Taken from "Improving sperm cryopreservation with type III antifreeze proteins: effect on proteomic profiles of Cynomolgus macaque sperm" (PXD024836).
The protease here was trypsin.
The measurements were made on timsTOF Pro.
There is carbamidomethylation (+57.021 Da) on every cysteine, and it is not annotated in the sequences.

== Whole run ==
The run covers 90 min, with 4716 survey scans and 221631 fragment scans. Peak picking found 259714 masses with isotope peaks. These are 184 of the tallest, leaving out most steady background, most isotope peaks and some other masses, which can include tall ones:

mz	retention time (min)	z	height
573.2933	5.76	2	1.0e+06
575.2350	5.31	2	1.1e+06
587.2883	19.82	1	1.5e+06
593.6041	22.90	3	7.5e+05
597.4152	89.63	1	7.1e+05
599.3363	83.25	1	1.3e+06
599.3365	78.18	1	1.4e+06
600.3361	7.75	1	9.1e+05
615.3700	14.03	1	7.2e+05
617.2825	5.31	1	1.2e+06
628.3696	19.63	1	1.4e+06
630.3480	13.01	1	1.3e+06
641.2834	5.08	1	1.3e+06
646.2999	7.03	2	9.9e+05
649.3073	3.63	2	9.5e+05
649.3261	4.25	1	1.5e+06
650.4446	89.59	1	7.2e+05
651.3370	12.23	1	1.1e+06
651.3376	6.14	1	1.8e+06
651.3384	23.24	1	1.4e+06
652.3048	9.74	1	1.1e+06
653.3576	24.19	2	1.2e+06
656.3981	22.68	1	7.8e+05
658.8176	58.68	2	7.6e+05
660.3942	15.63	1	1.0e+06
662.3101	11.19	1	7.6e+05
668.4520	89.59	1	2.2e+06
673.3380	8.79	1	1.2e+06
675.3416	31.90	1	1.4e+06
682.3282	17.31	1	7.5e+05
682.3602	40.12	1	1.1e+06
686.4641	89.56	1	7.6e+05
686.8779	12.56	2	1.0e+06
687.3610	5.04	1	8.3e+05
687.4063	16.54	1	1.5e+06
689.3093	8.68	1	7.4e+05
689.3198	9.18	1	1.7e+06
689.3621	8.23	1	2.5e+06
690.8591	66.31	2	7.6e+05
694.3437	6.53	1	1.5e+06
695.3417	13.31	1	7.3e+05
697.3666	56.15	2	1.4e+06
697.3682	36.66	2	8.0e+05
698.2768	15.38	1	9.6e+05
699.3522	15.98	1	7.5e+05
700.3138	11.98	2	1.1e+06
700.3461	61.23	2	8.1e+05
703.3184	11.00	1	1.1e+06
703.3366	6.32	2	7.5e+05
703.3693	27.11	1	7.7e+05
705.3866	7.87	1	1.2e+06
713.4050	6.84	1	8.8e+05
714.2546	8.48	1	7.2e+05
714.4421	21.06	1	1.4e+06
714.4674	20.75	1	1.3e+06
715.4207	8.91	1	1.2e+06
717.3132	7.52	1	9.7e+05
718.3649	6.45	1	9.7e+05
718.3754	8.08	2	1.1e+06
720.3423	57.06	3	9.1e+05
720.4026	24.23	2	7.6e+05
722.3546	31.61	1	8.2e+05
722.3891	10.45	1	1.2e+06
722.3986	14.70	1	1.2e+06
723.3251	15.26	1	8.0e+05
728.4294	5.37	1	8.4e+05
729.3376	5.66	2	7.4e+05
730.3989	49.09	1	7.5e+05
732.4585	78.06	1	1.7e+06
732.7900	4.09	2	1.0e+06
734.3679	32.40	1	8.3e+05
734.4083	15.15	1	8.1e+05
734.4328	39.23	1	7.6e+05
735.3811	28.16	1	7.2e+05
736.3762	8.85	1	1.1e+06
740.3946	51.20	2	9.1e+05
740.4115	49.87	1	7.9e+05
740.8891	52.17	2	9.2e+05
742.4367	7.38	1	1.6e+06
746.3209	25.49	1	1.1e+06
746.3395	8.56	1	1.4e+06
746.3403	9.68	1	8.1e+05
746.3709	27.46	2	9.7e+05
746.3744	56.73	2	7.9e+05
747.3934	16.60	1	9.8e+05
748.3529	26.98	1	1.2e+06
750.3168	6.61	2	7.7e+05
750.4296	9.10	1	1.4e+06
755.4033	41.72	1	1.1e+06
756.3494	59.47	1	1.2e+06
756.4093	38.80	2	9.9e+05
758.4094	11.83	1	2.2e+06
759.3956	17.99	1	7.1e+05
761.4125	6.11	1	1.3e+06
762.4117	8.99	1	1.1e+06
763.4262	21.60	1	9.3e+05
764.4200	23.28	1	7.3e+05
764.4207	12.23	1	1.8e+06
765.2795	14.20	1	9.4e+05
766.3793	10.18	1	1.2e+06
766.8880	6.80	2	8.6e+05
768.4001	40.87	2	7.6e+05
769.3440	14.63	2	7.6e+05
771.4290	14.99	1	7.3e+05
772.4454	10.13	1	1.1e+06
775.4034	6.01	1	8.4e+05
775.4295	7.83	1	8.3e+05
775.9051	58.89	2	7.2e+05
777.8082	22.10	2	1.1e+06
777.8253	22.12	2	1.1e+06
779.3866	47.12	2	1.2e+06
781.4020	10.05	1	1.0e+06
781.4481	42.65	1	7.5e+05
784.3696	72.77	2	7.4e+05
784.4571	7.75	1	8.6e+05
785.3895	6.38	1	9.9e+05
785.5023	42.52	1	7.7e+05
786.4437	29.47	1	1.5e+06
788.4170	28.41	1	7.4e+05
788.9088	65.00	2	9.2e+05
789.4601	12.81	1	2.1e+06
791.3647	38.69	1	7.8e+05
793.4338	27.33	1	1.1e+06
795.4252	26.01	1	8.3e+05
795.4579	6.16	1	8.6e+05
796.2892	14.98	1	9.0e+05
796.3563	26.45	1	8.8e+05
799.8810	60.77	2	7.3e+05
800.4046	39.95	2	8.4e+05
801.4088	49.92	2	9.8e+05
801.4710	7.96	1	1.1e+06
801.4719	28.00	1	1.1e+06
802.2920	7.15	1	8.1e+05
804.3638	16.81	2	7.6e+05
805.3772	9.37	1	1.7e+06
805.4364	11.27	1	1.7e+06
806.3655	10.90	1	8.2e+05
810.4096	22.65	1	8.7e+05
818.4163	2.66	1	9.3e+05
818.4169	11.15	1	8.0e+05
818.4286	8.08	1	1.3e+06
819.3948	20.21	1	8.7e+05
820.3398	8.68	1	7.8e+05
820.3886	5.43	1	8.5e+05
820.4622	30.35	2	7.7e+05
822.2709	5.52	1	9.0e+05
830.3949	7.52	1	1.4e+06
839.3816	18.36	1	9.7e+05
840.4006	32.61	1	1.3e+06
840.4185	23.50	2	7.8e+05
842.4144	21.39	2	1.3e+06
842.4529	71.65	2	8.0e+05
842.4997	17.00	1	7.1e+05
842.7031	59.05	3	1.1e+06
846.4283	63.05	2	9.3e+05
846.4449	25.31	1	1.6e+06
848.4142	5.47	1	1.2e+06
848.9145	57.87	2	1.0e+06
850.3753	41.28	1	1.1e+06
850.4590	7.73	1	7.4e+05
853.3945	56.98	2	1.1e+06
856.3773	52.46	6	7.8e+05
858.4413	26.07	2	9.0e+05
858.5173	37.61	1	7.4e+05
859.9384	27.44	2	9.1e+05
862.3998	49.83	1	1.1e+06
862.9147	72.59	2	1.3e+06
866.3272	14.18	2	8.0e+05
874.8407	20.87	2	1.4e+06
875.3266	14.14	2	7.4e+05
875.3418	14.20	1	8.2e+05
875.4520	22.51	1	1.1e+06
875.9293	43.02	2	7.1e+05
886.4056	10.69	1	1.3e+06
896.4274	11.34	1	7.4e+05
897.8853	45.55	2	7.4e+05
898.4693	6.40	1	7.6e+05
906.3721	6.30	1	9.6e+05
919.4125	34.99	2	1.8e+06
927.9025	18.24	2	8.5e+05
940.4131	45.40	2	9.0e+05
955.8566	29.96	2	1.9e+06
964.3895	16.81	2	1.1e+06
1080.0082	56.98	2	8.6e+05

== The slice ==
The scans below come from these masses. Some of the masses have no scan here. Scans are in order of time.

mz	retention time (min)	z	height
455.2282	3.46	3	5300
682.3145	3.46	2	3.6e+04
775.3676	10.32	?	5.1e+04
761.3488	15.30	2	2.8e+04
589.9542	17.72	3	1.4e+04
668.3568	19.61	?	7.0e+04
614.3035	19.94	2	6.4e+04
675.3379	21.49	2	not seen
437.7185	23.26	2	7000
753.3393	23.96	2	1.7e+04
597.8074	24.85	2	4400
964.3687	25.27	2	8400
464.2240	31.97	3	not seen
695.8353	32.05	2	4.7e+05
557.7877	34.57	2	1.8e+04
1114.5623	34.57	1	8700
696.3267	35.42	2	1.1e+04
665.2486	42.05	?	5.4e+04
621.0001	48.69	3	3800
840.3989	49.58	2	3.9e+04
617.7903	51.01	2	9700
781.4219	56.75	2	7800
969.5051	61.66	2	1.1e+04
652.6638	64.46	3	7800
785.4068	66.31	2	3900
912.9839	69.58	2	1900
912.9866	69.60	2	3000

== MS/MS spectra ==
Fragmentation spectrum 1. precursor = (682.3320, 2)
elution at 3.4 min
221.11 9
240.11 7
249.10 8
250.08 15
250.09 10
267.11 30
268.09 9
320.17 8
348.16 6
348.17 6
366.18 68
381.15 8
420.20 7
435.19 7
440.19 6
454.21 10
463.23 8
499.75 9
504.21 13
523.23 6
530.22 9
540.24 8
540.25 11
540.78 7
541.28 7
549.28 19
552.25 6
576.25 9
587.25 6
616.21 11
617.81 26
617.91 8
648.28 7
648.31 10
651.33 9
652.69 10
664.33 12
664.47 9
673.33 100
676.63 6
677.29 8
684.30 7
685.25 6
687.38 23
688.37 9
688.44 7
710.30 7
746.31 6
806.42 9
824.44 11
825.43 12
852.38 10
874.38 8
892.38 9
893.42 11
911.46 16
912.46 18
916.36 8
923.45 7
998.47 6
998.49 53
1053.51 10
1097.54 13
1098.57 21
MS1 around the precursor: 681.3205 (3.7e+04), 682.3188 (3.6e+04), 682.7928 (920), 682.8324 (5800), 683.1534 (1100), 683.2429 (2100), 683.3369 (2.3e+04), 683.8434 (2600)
Peak annotations:
- 687.38: y(6)
- 824.44: y(7) +H
- 911.46: y(8) +S
- 998.49: y(9) +S
- 499.75: y(9)++
- 1097.54: y(10) +V
- 549.28: y(10)++
- 617.81: y(11)++ +H
- 267.11: b(2) +EH
- 366.18: b(3) +V
- 540.24: b(5) +SS
- 677.29: b(6) +H
- 892.38: b(8) +SQ
- 806.42: y(7)-H2O
- 540.78: y(10)-NH3++
- 249.10: b(2)-H2O
- 348.17: b(3)-H2O
- 435.19: b(4)-H2O
- 746.31: b(7)-H2O
- 874.38: b(8)-H2O
- 530.22: b(10)-NH3++
- 673.33: parent-H2O++
- 440.19: int SHSQ
- 541.28: y(10)-NH3++ isotope
- 912.46: y(8) isotope
Candidates:
#1 EHVSSHSQSPIR	very strong

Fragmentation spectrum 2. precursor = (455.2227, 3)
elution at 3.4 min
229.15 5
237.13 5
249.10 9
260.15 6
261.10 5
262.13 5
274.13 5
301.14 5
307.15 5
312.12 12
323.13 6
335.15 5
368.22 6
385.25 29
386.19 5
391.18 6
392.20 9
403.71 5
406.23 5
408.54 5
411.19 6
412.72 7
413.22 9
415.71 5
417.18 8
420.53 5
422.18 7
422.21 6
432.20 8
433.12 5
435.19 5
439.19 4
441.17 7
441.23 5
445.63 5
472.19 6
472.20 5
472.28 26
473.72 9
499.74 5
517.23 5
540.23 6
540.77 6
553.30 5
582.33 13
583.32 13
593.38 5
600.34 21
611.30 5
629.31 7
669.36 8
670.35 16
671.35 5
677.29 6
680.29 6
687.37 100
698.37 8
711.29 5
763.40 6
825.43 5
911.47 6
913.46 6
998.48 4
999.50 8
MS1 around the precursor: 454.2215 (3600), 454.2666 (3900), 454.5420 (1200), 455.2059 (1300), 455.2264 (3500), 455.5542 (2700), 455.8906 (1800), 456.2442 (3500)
Same neutral mass as scan 1, at another charge and at about the same time. The peaks in common include that scan's b(6), y(6), y(8), y(9) and y(9)++.
Peak annotations:
- 385.25: y(3) +PIR
- 472.28: y(4) +S
- 600.34: y(5) +Q
- 687.37: y(6) +S
- 412.72: y(7)++ +H
- 911.47: y(8) +S
- 998.48: y(9) +S
- 499.74: y(9)++
- 540.23: b(5)
- 677.29: b(6) +H
- 368.22: y(3)-NH3
- 582.33: y(5)-H2O
- 583.32: y(5)-NH3
- 669.36: y(6)-H2O
- 670.35: y(6)-NH3
- 403.71: y(7)-H2O++
- 540.77: y(10)-NH3++
- 249.10: b(2)-H2O
- 435.19: b(4)-H2O
- 237.13: int HV
- 274.13: int VSS
- 411.19: int HVSS
Candidates:
#1 EHVSSHSQSPIR	very strong

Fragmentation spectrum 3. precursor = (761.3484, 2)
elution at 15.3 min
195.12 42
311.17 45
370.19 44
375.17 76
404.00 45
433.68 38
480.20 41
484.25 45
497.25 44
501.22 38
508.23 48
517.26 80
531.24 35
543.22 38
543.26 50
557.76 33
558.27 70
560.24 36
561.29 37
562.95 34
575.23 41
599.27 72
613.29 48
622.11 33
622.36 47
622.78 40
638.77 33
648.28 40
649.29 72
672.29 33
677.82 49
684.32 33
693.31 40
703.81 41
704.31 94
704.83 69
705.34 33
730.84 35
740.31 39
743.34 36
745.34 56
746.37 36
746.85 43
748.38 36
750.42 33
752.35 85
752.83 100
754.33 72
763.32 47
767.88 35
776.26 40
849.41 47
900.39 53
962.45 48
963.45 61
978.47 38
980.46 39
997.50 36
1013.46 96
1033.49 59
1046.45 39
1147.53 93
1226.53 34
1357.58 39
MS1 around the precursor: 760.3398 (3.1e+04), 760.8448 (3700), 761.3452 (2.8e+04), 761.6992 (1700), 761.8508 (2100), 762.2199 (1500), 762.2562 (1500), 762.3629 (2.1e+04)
Peak annotations:
- 484.25: y(4)
- 746.37: y(6) +YV
- 962.45: y(8) +TD
- 1033.49: y(9) +A
- 517.26: y(9)++
- 1147.53: y(10) +N
- 375.17: b(3) +NIM[Oxidation]
- 560.24: b(5) +NA
- 638.77: y(11)-H2O++
- 311.17: b(3)-CH4SO
- 543.22: b(5)-NH3
- 1357.58: b(12)-H2O
- 752.35: parent-H2O++
- 752.83: parent-NH3++
Candidates:
#1 NIM[Oxidation]NATDYVEHAK	strong

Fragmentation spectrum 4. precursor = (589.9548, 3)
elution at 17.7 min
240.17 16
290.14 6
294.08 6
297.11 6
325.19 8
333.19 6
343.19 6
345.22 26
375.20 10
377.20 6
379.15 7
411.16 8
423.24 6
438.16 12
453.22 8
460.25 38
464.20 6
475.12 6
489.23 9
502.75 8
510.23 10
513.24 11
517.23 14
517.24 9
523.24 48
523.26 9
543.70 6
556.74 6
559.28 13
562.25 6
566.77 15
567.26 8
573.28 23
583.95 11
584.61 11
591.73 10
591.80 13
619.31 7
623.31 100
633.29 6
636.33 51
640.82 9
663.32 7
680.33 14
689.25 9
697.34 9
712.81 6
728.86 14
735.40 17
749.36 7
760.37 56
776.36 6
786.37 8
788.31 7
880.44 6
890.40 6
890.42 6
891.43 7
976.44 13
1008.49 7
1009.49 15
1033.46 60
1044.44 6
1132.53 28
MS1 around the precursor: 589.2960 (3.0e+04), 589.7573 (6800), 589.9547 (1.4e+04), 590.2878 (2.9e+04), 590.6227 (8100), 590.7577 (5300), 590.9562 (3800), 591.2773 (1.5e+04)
Peak annotations: none made
Candidates: none found

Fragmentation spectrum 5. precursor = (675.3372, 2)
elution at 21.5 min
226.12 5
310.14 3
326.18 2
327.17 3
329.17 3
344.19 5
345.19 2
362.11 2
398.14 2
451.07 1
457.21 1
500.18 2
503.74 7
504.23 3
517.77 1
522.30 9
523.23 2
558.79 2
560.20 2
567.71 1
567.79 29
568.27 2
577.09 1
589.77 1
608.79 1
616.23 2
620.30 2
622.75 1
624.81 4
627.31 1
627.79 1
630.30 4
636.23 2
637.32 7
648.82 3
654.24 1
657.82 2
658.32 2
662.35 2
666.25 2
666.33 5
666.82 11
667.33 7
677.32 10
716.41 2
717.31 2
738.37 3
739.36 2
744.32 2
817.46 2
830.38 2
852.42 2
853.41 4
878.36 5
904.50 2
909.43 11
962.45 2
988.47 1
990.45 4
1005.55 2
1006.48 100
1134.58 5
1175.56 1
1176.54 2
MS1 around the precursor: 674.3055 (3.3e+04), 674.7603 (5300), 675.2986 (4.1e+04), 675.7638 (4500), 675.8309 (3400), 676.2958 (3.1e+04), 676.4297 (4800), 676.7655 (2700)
Peak annotations:
- 522.30: y(4)
- 637.32: y(5) +D
- 738.37: y(6) +T
- 852.42: y(7) +N
- 909.43: y(8) +G
- 1006.48: y(9) +P
- 503.74: y(9)++
- 1134.58: y(10) +K
- 567.79: y(10)++
- 624.81: y(11)++ +N
- 344.19: b(3) +TNK
- 1175.56: b(11)
- 620.30: y(5)-NH3
- 988.47: y(9)-H2O
- 558.79: y(10)-H2O++
- 326.18: b(3)-H2O
- 327.17: b(3)-NH3
- 523.23: b(10)-NH3++
- 666.33: parent-H2O++
- 666.82: parent-NH3++
Candidates:
#1 TNKPGNTDFSIR	very strong

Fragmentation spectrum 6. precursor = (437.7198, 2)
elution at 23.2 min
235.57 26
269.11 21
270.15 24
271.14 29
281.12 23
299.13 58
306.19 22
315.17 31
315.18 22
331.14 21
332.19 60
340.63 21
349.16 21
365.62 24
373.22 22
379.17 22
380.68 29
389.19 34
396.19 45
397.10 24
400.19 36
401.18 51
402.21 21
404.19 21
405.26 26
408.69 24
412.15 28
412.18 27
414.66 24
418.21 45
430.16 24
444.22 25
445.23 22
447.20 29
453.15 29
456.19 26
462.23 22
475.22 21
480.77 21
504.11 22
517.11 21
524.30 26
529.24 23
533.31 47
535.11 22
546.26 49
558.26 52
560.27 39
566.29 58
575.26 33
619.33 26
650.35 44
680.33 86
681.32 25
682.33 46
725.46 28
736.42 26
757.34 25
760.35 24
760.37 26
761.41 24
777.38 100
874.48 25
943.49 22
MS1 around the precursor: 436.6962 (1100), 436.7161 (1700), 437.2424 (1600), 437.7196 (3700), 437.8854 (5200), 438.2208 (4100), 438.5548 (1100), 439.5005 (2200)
Peak annotations:
- 332.19: y(3) +QGK
- 566.29: y(5) +SF
- 680.33: y(6) +N
- 777.38: y(7) +P
- 389.19: y(7)++
- 396.19: b(4)
- 315.17: y(3)-NH3
- 462.23: y(4)-NH3
- 760.35: y(7)-NH3
- 380.68: y(7)-NH3++
- 281.12: int PNS-H2O
- 299.13: int PNS
Candidates:
#1 PPNSFQGK	very strong

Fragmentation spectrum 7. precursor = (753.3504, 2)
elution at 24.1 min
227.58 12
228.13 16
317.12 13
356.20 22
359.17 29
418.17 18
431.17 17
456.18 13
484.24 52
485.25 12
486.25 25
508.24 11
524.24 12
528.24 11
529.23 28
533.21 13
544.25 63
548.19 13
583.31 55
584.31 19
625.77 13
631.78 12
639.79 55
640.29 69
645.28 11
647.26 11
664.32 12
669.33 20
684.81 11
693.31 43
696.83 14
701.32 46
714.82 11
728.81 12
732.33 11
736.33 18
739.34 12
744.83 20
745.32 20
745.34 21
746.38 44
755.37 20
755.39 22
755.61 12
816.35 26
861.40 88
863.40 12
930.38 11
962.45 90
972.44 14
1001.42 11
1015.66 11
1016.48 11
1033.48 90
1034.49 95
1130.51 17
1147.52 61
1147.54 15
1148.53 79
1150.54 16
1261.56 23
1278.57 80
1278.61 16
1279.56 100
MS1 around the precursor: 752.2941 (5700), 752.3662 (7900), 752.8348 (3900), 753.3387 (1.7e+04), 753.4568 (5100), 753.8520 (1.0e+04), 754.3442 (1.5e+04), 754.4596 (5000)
Compared with scan 3, this peptide measures about 16.00 Da lighter. The peaks in common include that scan's y(4), y(6), y(8), y(9) and y(10). Moved by the same mass: scan 3's b(3) to 359.17, b(5) to 544.25.
Peak annotations:
- 484.24: y(4)
- 583.31: y(5) +V
- 746.38: y(6) +Y
- 861.40: y(7) +D
- 962.45: y(8) +T
- 1033.48: y(9) +A
- 1147.54: y(10) +N
- 1278.57: y(11) +M
- 639.79: y(11)++
- 228.13: b(2) +NI
- 359.17: b(3) +M
- 544.25: b(5) +NA
- 508.24: y(9)-H2O++
- 1130.51: y(10)-NH3
- 456.18: b(4)-NH3
- 744.83: parent-NH3++
- 317.12: int MNA
- 418.17: int MNAT
- 529.23: int YVEH
- 640.29: y(11)++ isotope
- 745.34: parent-NH3++ isotope
- 1034.49: y(9) isotope
- 1279.56: y(11) isotope
Candidates:
#1 NIMNATDYVEHAK	very strong

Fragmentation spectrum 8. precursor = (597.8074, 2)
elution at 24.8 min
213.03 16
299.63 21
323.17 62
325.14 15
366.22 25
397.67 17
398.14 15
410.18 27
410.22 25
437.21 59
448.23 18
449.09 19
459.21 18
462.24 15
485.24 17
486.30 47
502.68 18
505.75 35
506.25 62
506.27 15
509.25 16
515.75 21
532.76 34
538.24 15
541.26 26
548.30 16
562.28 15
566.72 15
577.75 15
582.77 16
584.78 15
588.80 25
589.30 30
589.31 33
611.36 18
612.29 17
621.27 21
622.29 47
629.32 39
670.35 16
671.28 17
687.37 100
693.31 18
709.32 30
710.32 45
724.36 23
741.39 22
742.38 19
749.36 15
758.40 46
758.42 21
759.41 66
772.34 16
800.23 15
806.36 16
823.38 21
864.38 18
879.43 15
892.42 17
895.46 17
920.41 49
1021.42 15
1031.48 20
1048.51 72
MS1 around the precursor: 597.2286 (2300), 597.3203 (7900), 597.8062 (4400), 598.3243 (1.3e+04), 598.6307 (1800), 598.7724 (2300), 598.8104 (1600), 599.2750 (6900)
Peak annotations:
- 486.30: y(4)
- 687.37: y(6) +NS
- 895.46: y(8) +HA
- 448.23: y(8)++
- 505.75: y(9)++ +D
- 541.26: y(10)++ +A
- 437.21: b(4)
- 622.29: b(6) +AN
- 709.32: b(7) +S
- 806.36: b(8) +P
- 920.41: b(9) +N
- 1048.51: b(10) +K
- 670.35: y(6)-NH3
- 741.39: y(7)-NH3
- 1031.48: b(10)-NH3
- 515.75: b(10)-H2O++
- 892.42: a(9)
- 588.80: parent-H2O++
- 589.30: parent-NH3++
- 410.18: int HANS
Candidates:
#1 LADHANSPNKK	very strong

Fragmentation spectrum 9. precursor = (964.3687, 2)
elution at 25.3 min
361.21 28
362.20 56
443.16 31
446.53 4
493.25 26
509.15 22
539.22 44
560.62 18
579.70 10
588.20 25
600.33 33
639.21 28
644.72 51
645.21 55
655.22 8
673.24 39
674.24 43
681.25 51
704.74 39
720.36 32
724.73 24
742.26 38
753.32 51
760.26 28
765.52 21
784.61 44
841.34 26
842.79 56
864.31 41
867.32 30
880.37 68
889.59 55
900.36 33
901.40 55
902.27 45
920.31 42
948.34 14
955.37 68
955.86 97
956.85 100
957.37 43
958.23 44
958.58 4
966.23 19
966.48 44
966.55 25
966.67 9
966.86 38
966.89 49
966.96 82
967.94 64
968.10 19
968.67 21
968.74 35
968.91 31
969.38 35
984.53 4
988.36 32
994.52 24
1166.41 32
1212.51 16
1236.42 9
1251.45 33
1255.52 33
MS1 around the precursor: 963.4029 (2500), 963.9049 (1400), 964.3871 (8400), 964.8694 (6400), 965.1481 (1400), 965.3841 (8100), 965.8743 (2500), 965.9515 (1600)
Peak annotations: none made
Candidates: not identified

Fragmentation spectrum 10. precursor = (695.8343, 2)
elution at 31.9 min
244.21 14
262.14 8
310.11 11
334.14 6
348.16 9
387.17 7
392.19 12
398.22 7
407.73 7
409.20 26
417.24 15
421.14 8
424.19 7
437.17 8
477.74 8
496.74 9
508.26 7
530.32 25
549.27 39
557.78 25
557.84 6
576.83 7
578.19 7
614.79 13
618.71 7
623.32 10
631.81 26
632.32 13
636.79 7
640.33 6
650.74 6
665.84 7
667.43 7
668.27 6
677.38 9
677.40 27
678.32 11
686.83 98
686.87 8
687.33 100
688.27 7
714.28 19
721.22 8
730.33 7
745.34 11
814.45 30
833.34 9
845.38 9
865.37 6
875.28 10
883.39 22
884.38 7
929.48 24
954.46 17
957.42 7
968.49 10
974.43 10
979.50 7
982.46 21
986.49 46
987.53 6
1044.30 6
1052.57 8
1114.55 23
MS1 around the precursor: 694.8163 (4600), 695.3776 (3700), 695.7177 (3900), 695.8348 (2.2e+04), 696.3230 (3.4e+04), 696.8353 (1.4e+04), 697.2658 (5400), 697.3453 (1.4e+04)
Peak annotations:
- 417.24: y(3) +LER
- 530.32: y(4) +L
- 677.40: y(5) +F
- 814.45: y(6) +H
- 407.73: y(6)++
- 929.48: y(7) +D
- 986.49: y(8) +G
- 1114.55: y(9) +Q
- 557.78: y(9)++
- 714.28: b(6)
- 974.43: b(8) +FL
- 968.49: y(8)-H2O
- 549.27: y(9)-NH3++
- 387.17: b(3)-H2O
- 686.83: parent-H2O++
- 687.33: parent-NH3++
Candidates:
#1 EFQGDHFLLER	very strong

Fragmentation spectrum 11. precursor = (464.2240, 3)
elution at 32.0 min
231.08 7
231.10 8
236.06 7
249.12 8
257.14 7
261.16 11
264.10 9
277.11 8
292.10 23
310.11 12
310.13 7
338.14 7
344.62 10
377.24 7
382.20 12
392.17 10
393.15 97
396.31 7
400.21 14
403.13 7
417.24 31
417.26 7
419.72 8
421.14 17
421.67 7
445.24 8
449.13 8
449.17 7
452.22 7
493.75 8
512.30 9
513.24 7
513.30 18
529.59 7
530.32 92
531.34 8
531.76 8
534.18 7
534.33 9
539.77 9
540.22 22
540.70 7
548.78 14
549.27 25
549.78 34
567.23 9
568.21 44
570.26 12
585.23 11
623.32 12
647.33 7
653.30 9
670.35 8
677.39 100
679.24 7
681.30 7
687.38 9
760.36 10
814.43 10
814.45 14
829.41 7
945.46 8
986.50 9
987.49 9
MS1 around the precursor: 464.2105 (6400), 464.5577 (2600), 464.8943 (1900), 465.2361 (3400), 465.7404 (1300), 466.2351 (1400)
Same neutral mass as scan 10, at another charge and at about the same time. The peaks in common include that scan's y(3), y(4), y(5), y(6) and y(8).
Peak annotations:
- 417.24: y(3) +LER
- 530.32: y(4) +L
- 677.39: y(5) +F
- 814.45: y(6) +H
- 986.50: y(8) +GD
- 493.75: y(8)++
- 277.11: b(2) +EF
- 400.21: y(3)-NH3
- 513.30: y(4)-NH3
- 548.78: y(9)-H2O++
- 549.27: y(9)-NH3++
- 249.12: a(2)
- 513.24: int DHFL
Candidates:
#1 EFQGDHFLLER	very strong

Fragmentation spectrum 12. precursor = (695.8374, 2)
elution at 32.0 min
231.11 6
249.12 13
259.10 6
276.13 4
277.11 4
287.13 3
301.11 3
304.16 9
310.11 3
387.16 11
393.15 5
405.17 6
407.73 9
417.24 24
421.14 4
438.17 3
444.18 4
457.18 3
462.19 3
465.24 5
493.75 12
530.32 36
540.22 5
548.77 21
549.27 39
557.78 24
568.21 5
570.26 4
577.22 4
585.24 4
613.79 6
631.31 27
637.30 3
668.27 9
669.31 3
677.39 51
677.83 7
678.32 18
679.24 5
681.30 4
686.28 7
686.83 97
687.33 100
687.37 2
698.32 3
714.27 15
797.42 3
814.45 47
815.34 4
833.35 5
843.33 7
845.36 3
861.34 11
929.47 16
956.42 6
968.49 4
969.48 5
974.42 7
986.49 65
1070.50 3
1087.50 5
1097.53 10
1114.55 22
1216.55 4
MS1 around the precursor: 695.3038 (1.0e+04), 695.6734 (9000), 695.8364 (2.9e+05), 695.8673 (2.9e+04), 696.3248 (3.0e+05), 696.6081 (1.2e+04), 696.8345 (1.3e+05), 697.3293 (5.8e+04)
Same precursor as scan 10 and at about the same time. The peaks in common include scan 10's y(4), y(5), y(6), y(6)++, y(7), y(8), y(9) and y(9)++.
Peak annotations:
- 304.16: y(2) +ER
- 417.24: y(3) +L
- 530.32: y(4) +L
- 677.39: y(5) +F
- 814.45: y(6) +H
- 407.73: y(6)++
- 929.47: y(7) +D
- 465.24: y(7)++
- 986.49: y(8) +G
- 493.75: y(8)++
- 1114.55: y(9) +Q
- 557.78: y(9)++
- 631.31: y(10)++ +F
- 277.11: b(2) +EF
- 405.17: b(3) +Q
- 462.19: b(4) +G
- 577.22: b(5) +D
- 714.27: b(6) +H
- 861.34: b(7) +F
- 974.42: b(8) +L
- 1087.50: b(9) +L
- 1216.55: b(10) +E
- 287.13: y(2)-NH3
- 797.42: y(6)-NH3
- 968.49: y(8)-H2O
- 1097.53: y(9)-NH3
- 548.77: y(9)-H2O++
- 549.27: y(9)-NH3++
- 259.10: b(2)-H2O
- 387.16: b(3)-H2O
- 444.18: b(4)-H2O
- 843.33: b(7)-H2O
- 956.42: b(8)-H2O
- 249.12: a(2)
- 686.28: a(6)
- 833.35: a(7)
- 686.83: parent-H2O++
- 276.13: int FQ
- 301.11: int QGD
- 310.11: int GDH
- 438.17: int QGDH
- 457.18: int GDHF
- 687.33: parent-H2O++ isotope
Candidates:
#1 EFQGDHFLLER	very strong

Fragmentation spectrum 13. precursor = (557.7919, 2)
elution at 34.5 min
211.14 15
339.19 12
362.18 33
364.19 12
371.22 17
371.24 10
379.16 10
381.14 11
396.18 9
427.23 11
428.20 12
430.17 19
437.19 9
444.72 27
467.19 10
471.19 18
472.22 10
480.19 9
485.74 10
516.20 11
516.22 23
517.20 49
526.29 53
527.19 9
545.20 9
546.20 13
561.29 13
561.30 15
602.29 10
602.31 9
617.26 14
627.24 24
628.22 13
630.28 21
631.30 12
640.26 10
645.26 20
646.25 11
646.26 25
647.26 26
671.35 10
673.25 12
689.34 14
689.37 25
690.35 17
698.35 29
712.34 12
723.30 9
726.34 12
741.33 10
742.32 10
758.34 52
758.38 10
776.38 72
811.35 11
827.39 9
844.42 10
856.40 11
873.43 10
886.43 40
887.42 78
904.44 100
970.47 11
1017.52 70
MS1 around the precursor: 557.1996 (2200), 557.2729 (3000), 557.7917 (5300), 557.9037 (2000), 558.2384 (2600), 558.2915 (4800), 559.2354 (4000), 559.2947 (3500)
Peak annotations:
- 526.29: y(4)
- 776.38: y(6) +SY
- 904.44: y(7) +Q
- 1017.52: y(8) +L
- 211.14: b(2) +PL
- 726.34: b(6)
- 371.22: y(3)-H2O
- 758.38: y(6)-H2O
- 886.43: y(7)-H2O
- 887.42: y(7)-NH3
- 698.35: a(6)
- 430.17: int YHE
- 516.22: int QSYH
- 517.20: int SYHE
Candidates:
#1 PLQSYHELK	very strong

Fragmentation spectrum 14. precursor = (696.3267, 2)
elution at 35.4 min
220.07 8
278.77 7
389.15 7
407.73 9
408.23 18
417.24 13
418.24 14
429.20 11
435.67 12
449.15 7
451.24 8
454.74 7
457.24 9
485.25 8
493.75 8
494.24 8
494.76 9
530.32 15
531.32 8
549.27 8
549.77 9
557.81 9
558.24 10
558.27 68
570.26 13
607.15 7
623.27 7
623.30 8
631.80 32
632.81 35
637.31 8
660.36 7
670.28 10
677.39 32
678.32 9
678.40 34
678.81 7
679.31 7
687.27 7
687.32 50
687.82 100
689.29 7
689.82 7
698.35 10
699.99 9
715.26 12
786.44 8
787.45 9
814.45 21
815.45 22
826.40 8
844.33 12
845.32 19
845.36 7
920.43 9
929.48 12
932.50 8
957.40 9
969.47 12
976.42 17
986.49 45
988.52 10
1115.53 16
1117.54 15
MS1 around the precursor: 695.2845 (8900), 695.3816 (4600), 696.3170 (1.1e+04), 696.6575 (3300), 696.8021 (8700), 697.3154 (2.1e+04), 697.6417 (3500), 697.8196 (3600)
Compared with scan 12, the neutral mass is about 0.98 Da heavier. Recurring here: that scan's y(3), y(4), y(5), y(6), y(6)++, y(7), y(8) and y(8)++. Moved by the same mass, divided by the ion's charge: scan 12's b(6) to 715.26, y(9) to 1115.53, y(9)++ to 558.27, y(10)++ to 631.80.
Peak annotations:
- 417.24: y(3) +LER
- 530.32: y(4) +L
- 677.39: y(5) +F
- 814.45: y(6) +H
- 407.73: y(6)++
- 929.48: y(7) +D
- 986.49: y(8) +G
- 493.75: y(8)++
- 1115.53: y(9) +Q[Deamidated]
- 558.27: y(9)++
- 631.80: y(10)++ +F
- 715.26: b(6)
- 660.36: y(5)-NH3
- 969.47: y(8)-NH3
- 549.27: y(9)-H2O++
- 623.30: y(10)-NH3++
- 844.33: b(7)-H2O
- 957.40: b(8)-H2O
- 687.32: parent-H2O++
- 687.82: parent-NH3++
- 549.77: y(9)-H2O++ isotope
- 815.45: y(6) isotope
Candidates:
#1 EFQ[Deamidated]GDHFLLER	very strong

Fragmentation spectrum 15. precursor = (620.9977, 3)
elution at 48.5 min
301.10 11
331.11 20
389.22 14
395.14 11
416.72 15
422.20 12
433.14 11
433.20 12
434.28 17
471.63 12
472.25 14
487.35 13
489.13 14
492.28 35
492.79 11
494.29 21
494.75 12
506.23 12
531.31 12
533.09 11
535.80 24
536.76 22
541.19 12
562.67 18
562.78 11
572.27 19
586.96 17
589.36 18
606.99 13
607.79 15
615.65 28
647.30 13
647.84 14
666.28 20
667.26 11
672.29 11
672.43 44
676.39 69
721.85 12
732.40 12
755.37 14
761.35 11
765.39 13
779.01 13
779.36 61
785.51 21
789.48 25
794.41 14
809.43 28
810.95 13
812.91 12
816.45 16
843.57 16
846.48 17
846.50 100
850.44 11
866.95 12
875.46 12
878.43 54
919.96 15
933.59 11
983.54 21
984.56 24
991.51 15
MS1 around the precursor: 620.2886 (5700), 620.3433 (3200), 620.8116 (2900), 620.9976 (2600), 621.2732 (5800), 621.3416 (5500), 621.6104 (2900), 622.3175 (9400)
Peak annotations:
- 589.36: y(5)
- 676.39: y(6) +S
- 789.48: y(7) +L
- 846.50: y(8) +G
- 983.54: y(9) +H
- 492.28: y(9)++
- 732.40: y(13)++
- 809.43: y(15)++ +GP
- 866.95: y(16)++ +D
- 878.43: b(8)
- 536.76: b(10)++ +HG
- 721.85: b(14)-H2O++
- 850.44: a(8)
- 984.56: y(9) isotope
Candidates:
#1 KDGPLGFYHGLSSTLLR	very strong

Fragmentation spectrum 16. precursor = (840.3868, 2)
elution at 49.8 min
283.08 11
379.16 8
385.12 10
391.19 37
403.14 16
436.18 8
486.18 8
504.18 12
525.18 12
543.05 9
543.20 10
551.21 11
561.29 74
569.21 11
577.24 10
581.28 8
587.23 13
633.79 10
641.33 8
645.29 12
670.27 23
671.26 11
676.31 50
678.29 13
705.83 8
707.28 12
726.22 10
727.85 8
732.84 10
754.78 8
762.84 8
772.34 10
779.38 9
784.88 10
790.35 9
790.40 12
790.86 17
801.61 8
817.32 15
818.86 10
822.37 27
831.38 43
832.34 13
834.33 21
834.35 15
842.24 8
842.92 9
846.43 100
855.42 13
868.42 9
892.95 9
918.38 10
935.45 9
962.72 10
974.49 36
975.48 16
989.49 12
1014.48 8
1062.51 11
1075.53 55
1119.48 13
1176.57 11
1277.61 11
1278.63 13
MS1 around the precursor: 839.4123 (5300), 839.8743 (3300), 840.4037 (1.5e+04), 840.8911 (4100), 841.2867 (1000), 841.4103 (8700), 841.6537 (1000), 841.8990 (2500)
Peak annotations:
- 391.19: y(3) +SER
- 561.29: y(5) +GL
- 676.31: y(6) +D
- 846.43: y(8) +GL
- 974.49: y(9) +Q
- 1075.53: y(10) +T
- 1176.57: y(11) +T
- 1277.61: y(12) +T
- 403.14: b(4)
- 504.18: b(5) +T
- 834.35: b(8) +TTQ
- 1119.48: b(11) +GLD
- 486.18: b(5)-H2O
- 587.23: b(6)-H2O
- 817.32: b(8)-NH3
- 831.38: parent-H2O++
Candidates:
#1 TDGETTTQGLDGLSER	strong

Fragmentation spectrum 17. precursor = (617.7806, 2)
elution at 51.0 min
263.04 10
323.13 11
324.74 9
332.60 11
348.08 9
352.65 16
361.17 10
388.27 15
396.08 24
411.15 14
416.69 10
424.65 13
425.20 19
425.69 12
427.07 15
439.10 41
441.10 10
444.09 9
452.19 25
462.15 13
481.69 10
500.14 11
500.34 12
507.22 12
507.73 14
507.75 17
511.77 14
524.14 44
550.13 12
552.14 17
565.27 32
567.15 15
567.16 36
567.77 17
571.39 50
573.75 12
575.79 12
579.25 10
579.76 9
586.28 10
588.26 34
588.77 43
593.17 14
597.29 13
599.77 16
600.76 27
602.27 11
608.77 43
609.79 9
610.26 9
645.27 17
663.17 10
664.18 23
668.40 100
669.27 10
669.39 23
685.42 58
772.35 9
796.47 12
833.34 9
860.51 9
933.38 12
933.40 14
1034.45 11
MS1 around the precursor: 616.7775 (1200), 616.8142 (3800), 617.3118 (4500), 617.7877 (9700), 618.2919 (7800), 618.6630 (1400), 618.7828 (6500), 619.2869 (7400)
Peak annotations: none made
Candidates: no confident match

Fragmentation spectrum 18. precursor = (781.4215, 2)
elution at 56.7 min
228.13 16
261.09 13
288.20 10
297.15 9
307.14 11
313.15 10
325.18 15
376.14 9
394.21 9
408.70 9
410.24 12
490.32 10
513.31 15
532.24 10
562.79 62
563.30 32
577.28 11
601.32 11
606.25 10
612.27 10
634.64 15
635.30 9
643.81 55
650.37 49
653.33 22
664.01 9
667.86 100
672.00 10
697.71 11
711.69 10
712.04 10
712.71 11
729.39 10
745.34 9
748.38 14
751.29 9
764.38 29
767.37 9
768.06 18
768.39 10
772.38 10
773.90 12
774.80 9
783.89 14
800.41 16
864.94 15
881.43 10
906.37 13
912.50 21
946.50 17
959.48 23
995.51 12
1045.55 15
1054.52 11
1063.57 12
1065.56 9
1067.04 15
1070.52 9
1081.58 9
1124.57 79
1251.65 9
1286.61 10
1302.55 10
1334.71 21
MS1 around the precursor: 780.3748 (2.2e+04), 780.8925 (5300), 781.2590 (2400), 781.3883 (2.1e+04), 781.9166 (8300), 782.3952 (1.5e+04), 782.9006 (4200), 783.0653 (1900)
Peak annotations:
- 288.20: y(2) +LR
- 513.31: y(4) +PQ
- 650.37: y(5) +H
- 912.50: y(7) +YV
- 1124.57: y(9) +PD
- 562.79: y(9)++
- 1334.71: y(11) +PL
- 667.86: y(11)++
- 228.13: b(2) +NL
- 325.18: b(3) +P
- 612.27: int PDYVH
Candidates:
#1 NLPLPDYVHPQLR	very strong

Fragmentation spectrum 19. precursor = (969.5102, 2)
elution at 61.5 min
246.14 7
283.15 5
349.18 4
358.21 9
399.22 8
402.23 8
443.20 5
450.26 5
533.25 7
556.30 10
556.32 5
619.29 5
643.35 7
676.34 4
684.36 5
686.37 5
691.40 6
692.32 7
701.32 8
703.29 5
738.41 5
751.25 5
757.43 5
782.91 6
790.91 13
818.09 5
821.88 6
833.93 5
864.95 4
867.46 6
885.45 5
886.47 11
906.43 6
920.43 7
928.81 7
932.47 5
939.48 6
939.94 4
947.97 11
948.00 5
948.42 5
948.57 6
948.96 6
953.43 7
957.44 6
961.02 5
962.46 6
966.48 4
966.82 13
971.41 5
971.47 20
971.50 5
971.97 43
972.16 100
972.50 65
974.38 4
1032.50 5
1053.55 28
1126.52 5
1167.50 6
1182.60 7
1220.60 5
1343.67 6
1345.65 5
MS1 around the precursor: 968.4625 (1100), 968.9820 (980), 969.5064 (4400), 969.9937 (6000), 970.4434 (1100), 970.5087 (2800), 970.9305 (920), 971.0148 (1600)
Peak annotations:
- 1053.55: y(9)
- 1182.60: y(10) +E
- 790.91: y(14)++
- 358.21: b(3) +PLF
- 556.32: b(5) +PT
- 643.35: b(6) +S
- 885.45: b(8) +LE
- 939.48: y(8)-NH3
- 738.41: b(7)-H2O
- 867.46: b(8)-H2O
- 961.02: parent-NH3++
Candidates:
#1 PLFPTSLEPPSELQVQR	moderate

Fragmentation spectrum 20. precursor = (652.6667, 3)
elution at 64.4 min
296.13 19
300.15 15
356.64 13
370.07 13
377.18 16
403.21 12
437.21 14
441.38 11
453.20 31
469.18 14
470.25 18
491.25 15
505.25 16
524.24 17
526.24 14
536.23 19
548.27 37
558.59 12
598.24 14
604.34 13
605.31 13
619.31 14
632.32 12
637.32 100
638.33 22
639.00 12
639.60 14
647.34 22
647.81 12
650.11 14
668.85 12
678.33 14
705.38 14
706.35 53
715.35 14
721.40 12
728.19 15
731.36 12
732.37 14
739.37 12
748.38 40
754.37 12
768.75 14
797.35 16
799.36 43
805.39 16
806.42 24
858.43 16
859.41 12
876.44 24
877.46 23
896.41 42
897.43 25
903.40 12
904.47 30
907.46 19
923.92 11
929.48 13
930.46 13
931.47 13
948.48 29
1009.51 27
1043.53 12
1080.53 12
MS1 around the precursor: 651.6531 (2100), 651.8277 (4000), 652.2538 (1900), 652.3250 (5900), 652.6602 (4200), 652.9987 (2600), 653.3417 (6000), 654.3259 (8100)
Peak annotations:
- 548.27: y(4)
- 647.34: y(5) +V
- 748.38: y(6) +T
- 876.44: y(7) +Q
- 453.20: b(4)
- 524.24: b(5) +A
- 637.32: b(6) +L
- 797.35: b(7) +C
- 896.41: b(8) +V
- 1009.51: b(9) +L
- 505.25: b(9)++
- 1080.53: b(10) +A
- 731.36: y(6)-NH3
- 858.43: y(7)-H2O
- 859.41: y(7)-NH3
- 929.48: y(8)-H2O
- 930.46: y(8)-NH3
- 1043.53: y(9)-NH3
- 619.31: b(6)-H2O
- 437.21: int LHDA
- 931.47: y(8)-NH3 isotope
Candidates:
#1 SLHDALCVLAQTVK[Carbamyl]DSR	strong

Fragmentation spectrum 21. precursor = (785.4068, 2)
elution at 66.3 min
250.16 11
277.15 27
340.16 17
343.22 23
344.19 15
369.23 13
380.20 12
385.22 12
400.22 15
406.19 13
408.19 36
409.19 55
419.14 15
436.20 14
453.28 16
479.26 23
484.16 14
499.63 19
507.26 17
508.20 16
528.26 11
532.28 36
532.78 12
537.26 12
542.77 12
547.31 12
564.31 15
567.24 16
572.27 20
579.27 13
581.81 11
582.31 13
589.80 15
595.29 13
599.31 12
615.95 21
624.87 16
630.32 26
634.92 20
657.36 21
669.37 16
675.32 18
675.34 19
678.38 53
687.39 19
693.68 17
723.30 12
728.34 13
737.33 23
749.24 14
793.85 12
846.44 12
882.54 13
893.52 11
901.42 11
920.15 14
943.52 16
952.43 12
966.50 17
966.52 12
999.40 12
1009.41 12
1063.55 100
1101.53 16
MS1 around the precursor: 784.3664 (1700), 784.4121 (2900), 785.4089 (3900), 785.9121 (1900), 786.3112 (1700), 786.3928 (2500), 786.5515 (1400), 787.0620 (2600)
Peak annotations:
- 966.52: y(9)
- 1063.55: y(10) +P
- 532.28: y(10)++
- 581.81: y(11)++ +V
- 277.15: b(2) +YL
- 408.19: b(3) +M
- 507.26: b(4) +V
- 675.34: b(6) +PA
- 380.20: a(3)
- 479.26: a(4)
- 572.27: int PAFQGA
- 582.31: y(11)++ isotope
Candidates:
#1 YLMVPAFQGALTMK	strong

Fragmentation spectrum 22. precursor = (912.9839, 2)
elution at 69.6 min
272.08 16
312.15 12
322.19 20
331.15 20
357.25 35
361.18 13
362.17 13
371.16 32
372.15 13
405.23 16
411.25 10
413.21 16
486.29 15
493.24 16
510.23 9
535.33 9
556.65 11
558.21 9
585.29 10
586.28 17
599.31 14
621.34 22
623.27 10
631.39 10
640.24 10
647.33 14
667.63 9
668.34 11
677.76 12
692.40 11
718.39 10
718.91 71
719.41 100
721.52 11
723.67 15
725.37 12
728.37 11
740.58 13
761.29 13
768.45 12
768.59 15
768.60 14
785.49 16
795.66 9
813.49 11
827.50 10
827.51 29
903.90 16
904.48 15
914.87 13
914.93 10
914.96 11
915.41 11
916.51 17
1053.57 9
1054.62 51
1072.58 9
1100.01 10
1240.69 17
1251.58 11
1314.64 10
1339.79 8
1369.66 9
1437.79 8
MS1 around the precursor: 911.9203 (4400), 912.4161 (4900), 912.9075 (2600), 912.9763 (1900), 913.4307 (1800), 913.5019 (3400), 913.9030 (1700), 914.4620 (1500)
Peak annotations:
- 357.25: y(3) +PLK
- 1054.62: y(11)
- 1240.69: y(12) +W
- 1339.79: y(13) +V
- 718.91: y(14)++ +P
- 768.45: y(15)++ +V
- 585.29: b(6)
- 915.41: b(9) +WSG
- 1369.66: b(14)
- 272.08: b(3)-H2O
- 371.16: b(4)-H2O
- 904.48: parent-NH3++
- 719.41: y(14)++ isotope
Candidates:
#1 DSSVPVWSGVNIAGVPLK	strong

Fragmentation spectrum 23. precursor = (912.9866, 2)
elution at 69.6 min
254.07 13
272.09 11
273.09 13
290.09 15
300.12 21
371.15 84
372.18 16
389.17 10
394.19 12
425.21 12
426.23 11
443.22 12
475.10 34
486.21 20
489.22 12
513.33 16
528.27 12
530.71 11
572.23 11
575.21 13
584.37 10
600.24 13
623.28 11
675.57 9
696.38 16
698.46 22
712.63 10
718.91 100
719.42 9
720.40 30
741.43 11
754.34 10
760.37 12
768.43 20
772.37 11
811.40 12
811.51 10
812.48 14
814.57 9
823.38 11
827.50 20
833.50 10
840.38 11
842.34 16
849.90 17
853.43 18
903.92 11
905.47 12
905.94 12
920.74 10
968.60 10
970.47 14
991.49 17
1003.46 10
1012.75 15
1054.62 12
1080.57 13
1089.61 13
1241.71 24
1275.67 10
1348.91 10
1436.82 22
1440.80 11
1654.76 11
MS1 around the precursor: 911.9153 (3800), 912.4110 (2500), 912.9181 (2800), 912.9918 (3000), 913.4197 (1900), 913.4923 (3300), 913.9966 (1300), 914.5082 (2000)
Peak annotations:
- 513.33: y(5)
- 584.37: y(6) +A
- 811.51: y(8) +NI
- 1054.62: y(11) +SGV
- 1436.82: y(14) +PVW
- 718.91: y(14)++
- 290.09: b(3) +DSS
- 389.17: b(4) +V
- 486.21: b(5) +P
- 272.09: b(3)-H2O
- 371.15: b(4)-H2O
- 840.38: b(8)-H2O
Candidates:
#1 DSSVPVWSGVNIAGVPLK	strong

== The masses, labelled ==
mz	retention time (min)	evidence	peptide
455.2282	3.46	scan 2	EHVSSHSQSPIR
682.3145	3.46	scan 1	EHVSSHSQSPIR
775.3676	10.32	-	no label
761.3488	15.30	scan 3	NIM[Oxidation]NATDYVEHAK
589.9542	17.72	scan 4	no label
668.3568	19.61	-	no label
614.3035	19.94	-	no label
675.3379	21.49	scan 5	TNKPGNTDFSIR
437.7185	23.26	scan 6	PPNSFQGK
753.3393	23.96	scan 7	NIMNATDYVEHAK
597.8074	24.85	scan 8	LADHANSPNKK
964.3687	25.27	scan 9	no label
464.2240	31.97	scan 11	EFQGDHFLLER
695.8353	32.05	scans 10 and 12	EFQGDHFLLER
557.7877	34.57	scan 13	PLQSYHELK
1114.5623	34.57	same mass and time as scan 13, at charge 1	PLQSYHELK
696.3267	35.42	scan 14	EFQ[Deamidated]GDHFLLER
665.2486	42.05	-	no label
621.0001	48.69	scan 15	KDGPLGFYHGLSSTLLR
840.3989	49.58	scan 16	TDGETTTQGLDGLSER
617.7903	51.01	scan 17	no label
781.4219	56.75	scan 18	NLPLPDYVHPQLR
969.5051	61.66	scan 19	PLFPTSLEPPSELQVQR (uncertain)
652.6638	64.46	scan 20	SLHDALCVLAQTVK[Carbamyl]DSR
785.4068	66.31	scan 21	YLMVPAFQGALTMK
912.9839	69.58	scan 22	DSSVPVWSGVNIAGVPLK
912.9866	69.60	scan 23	DSSVPVWSGVNIAGVPLK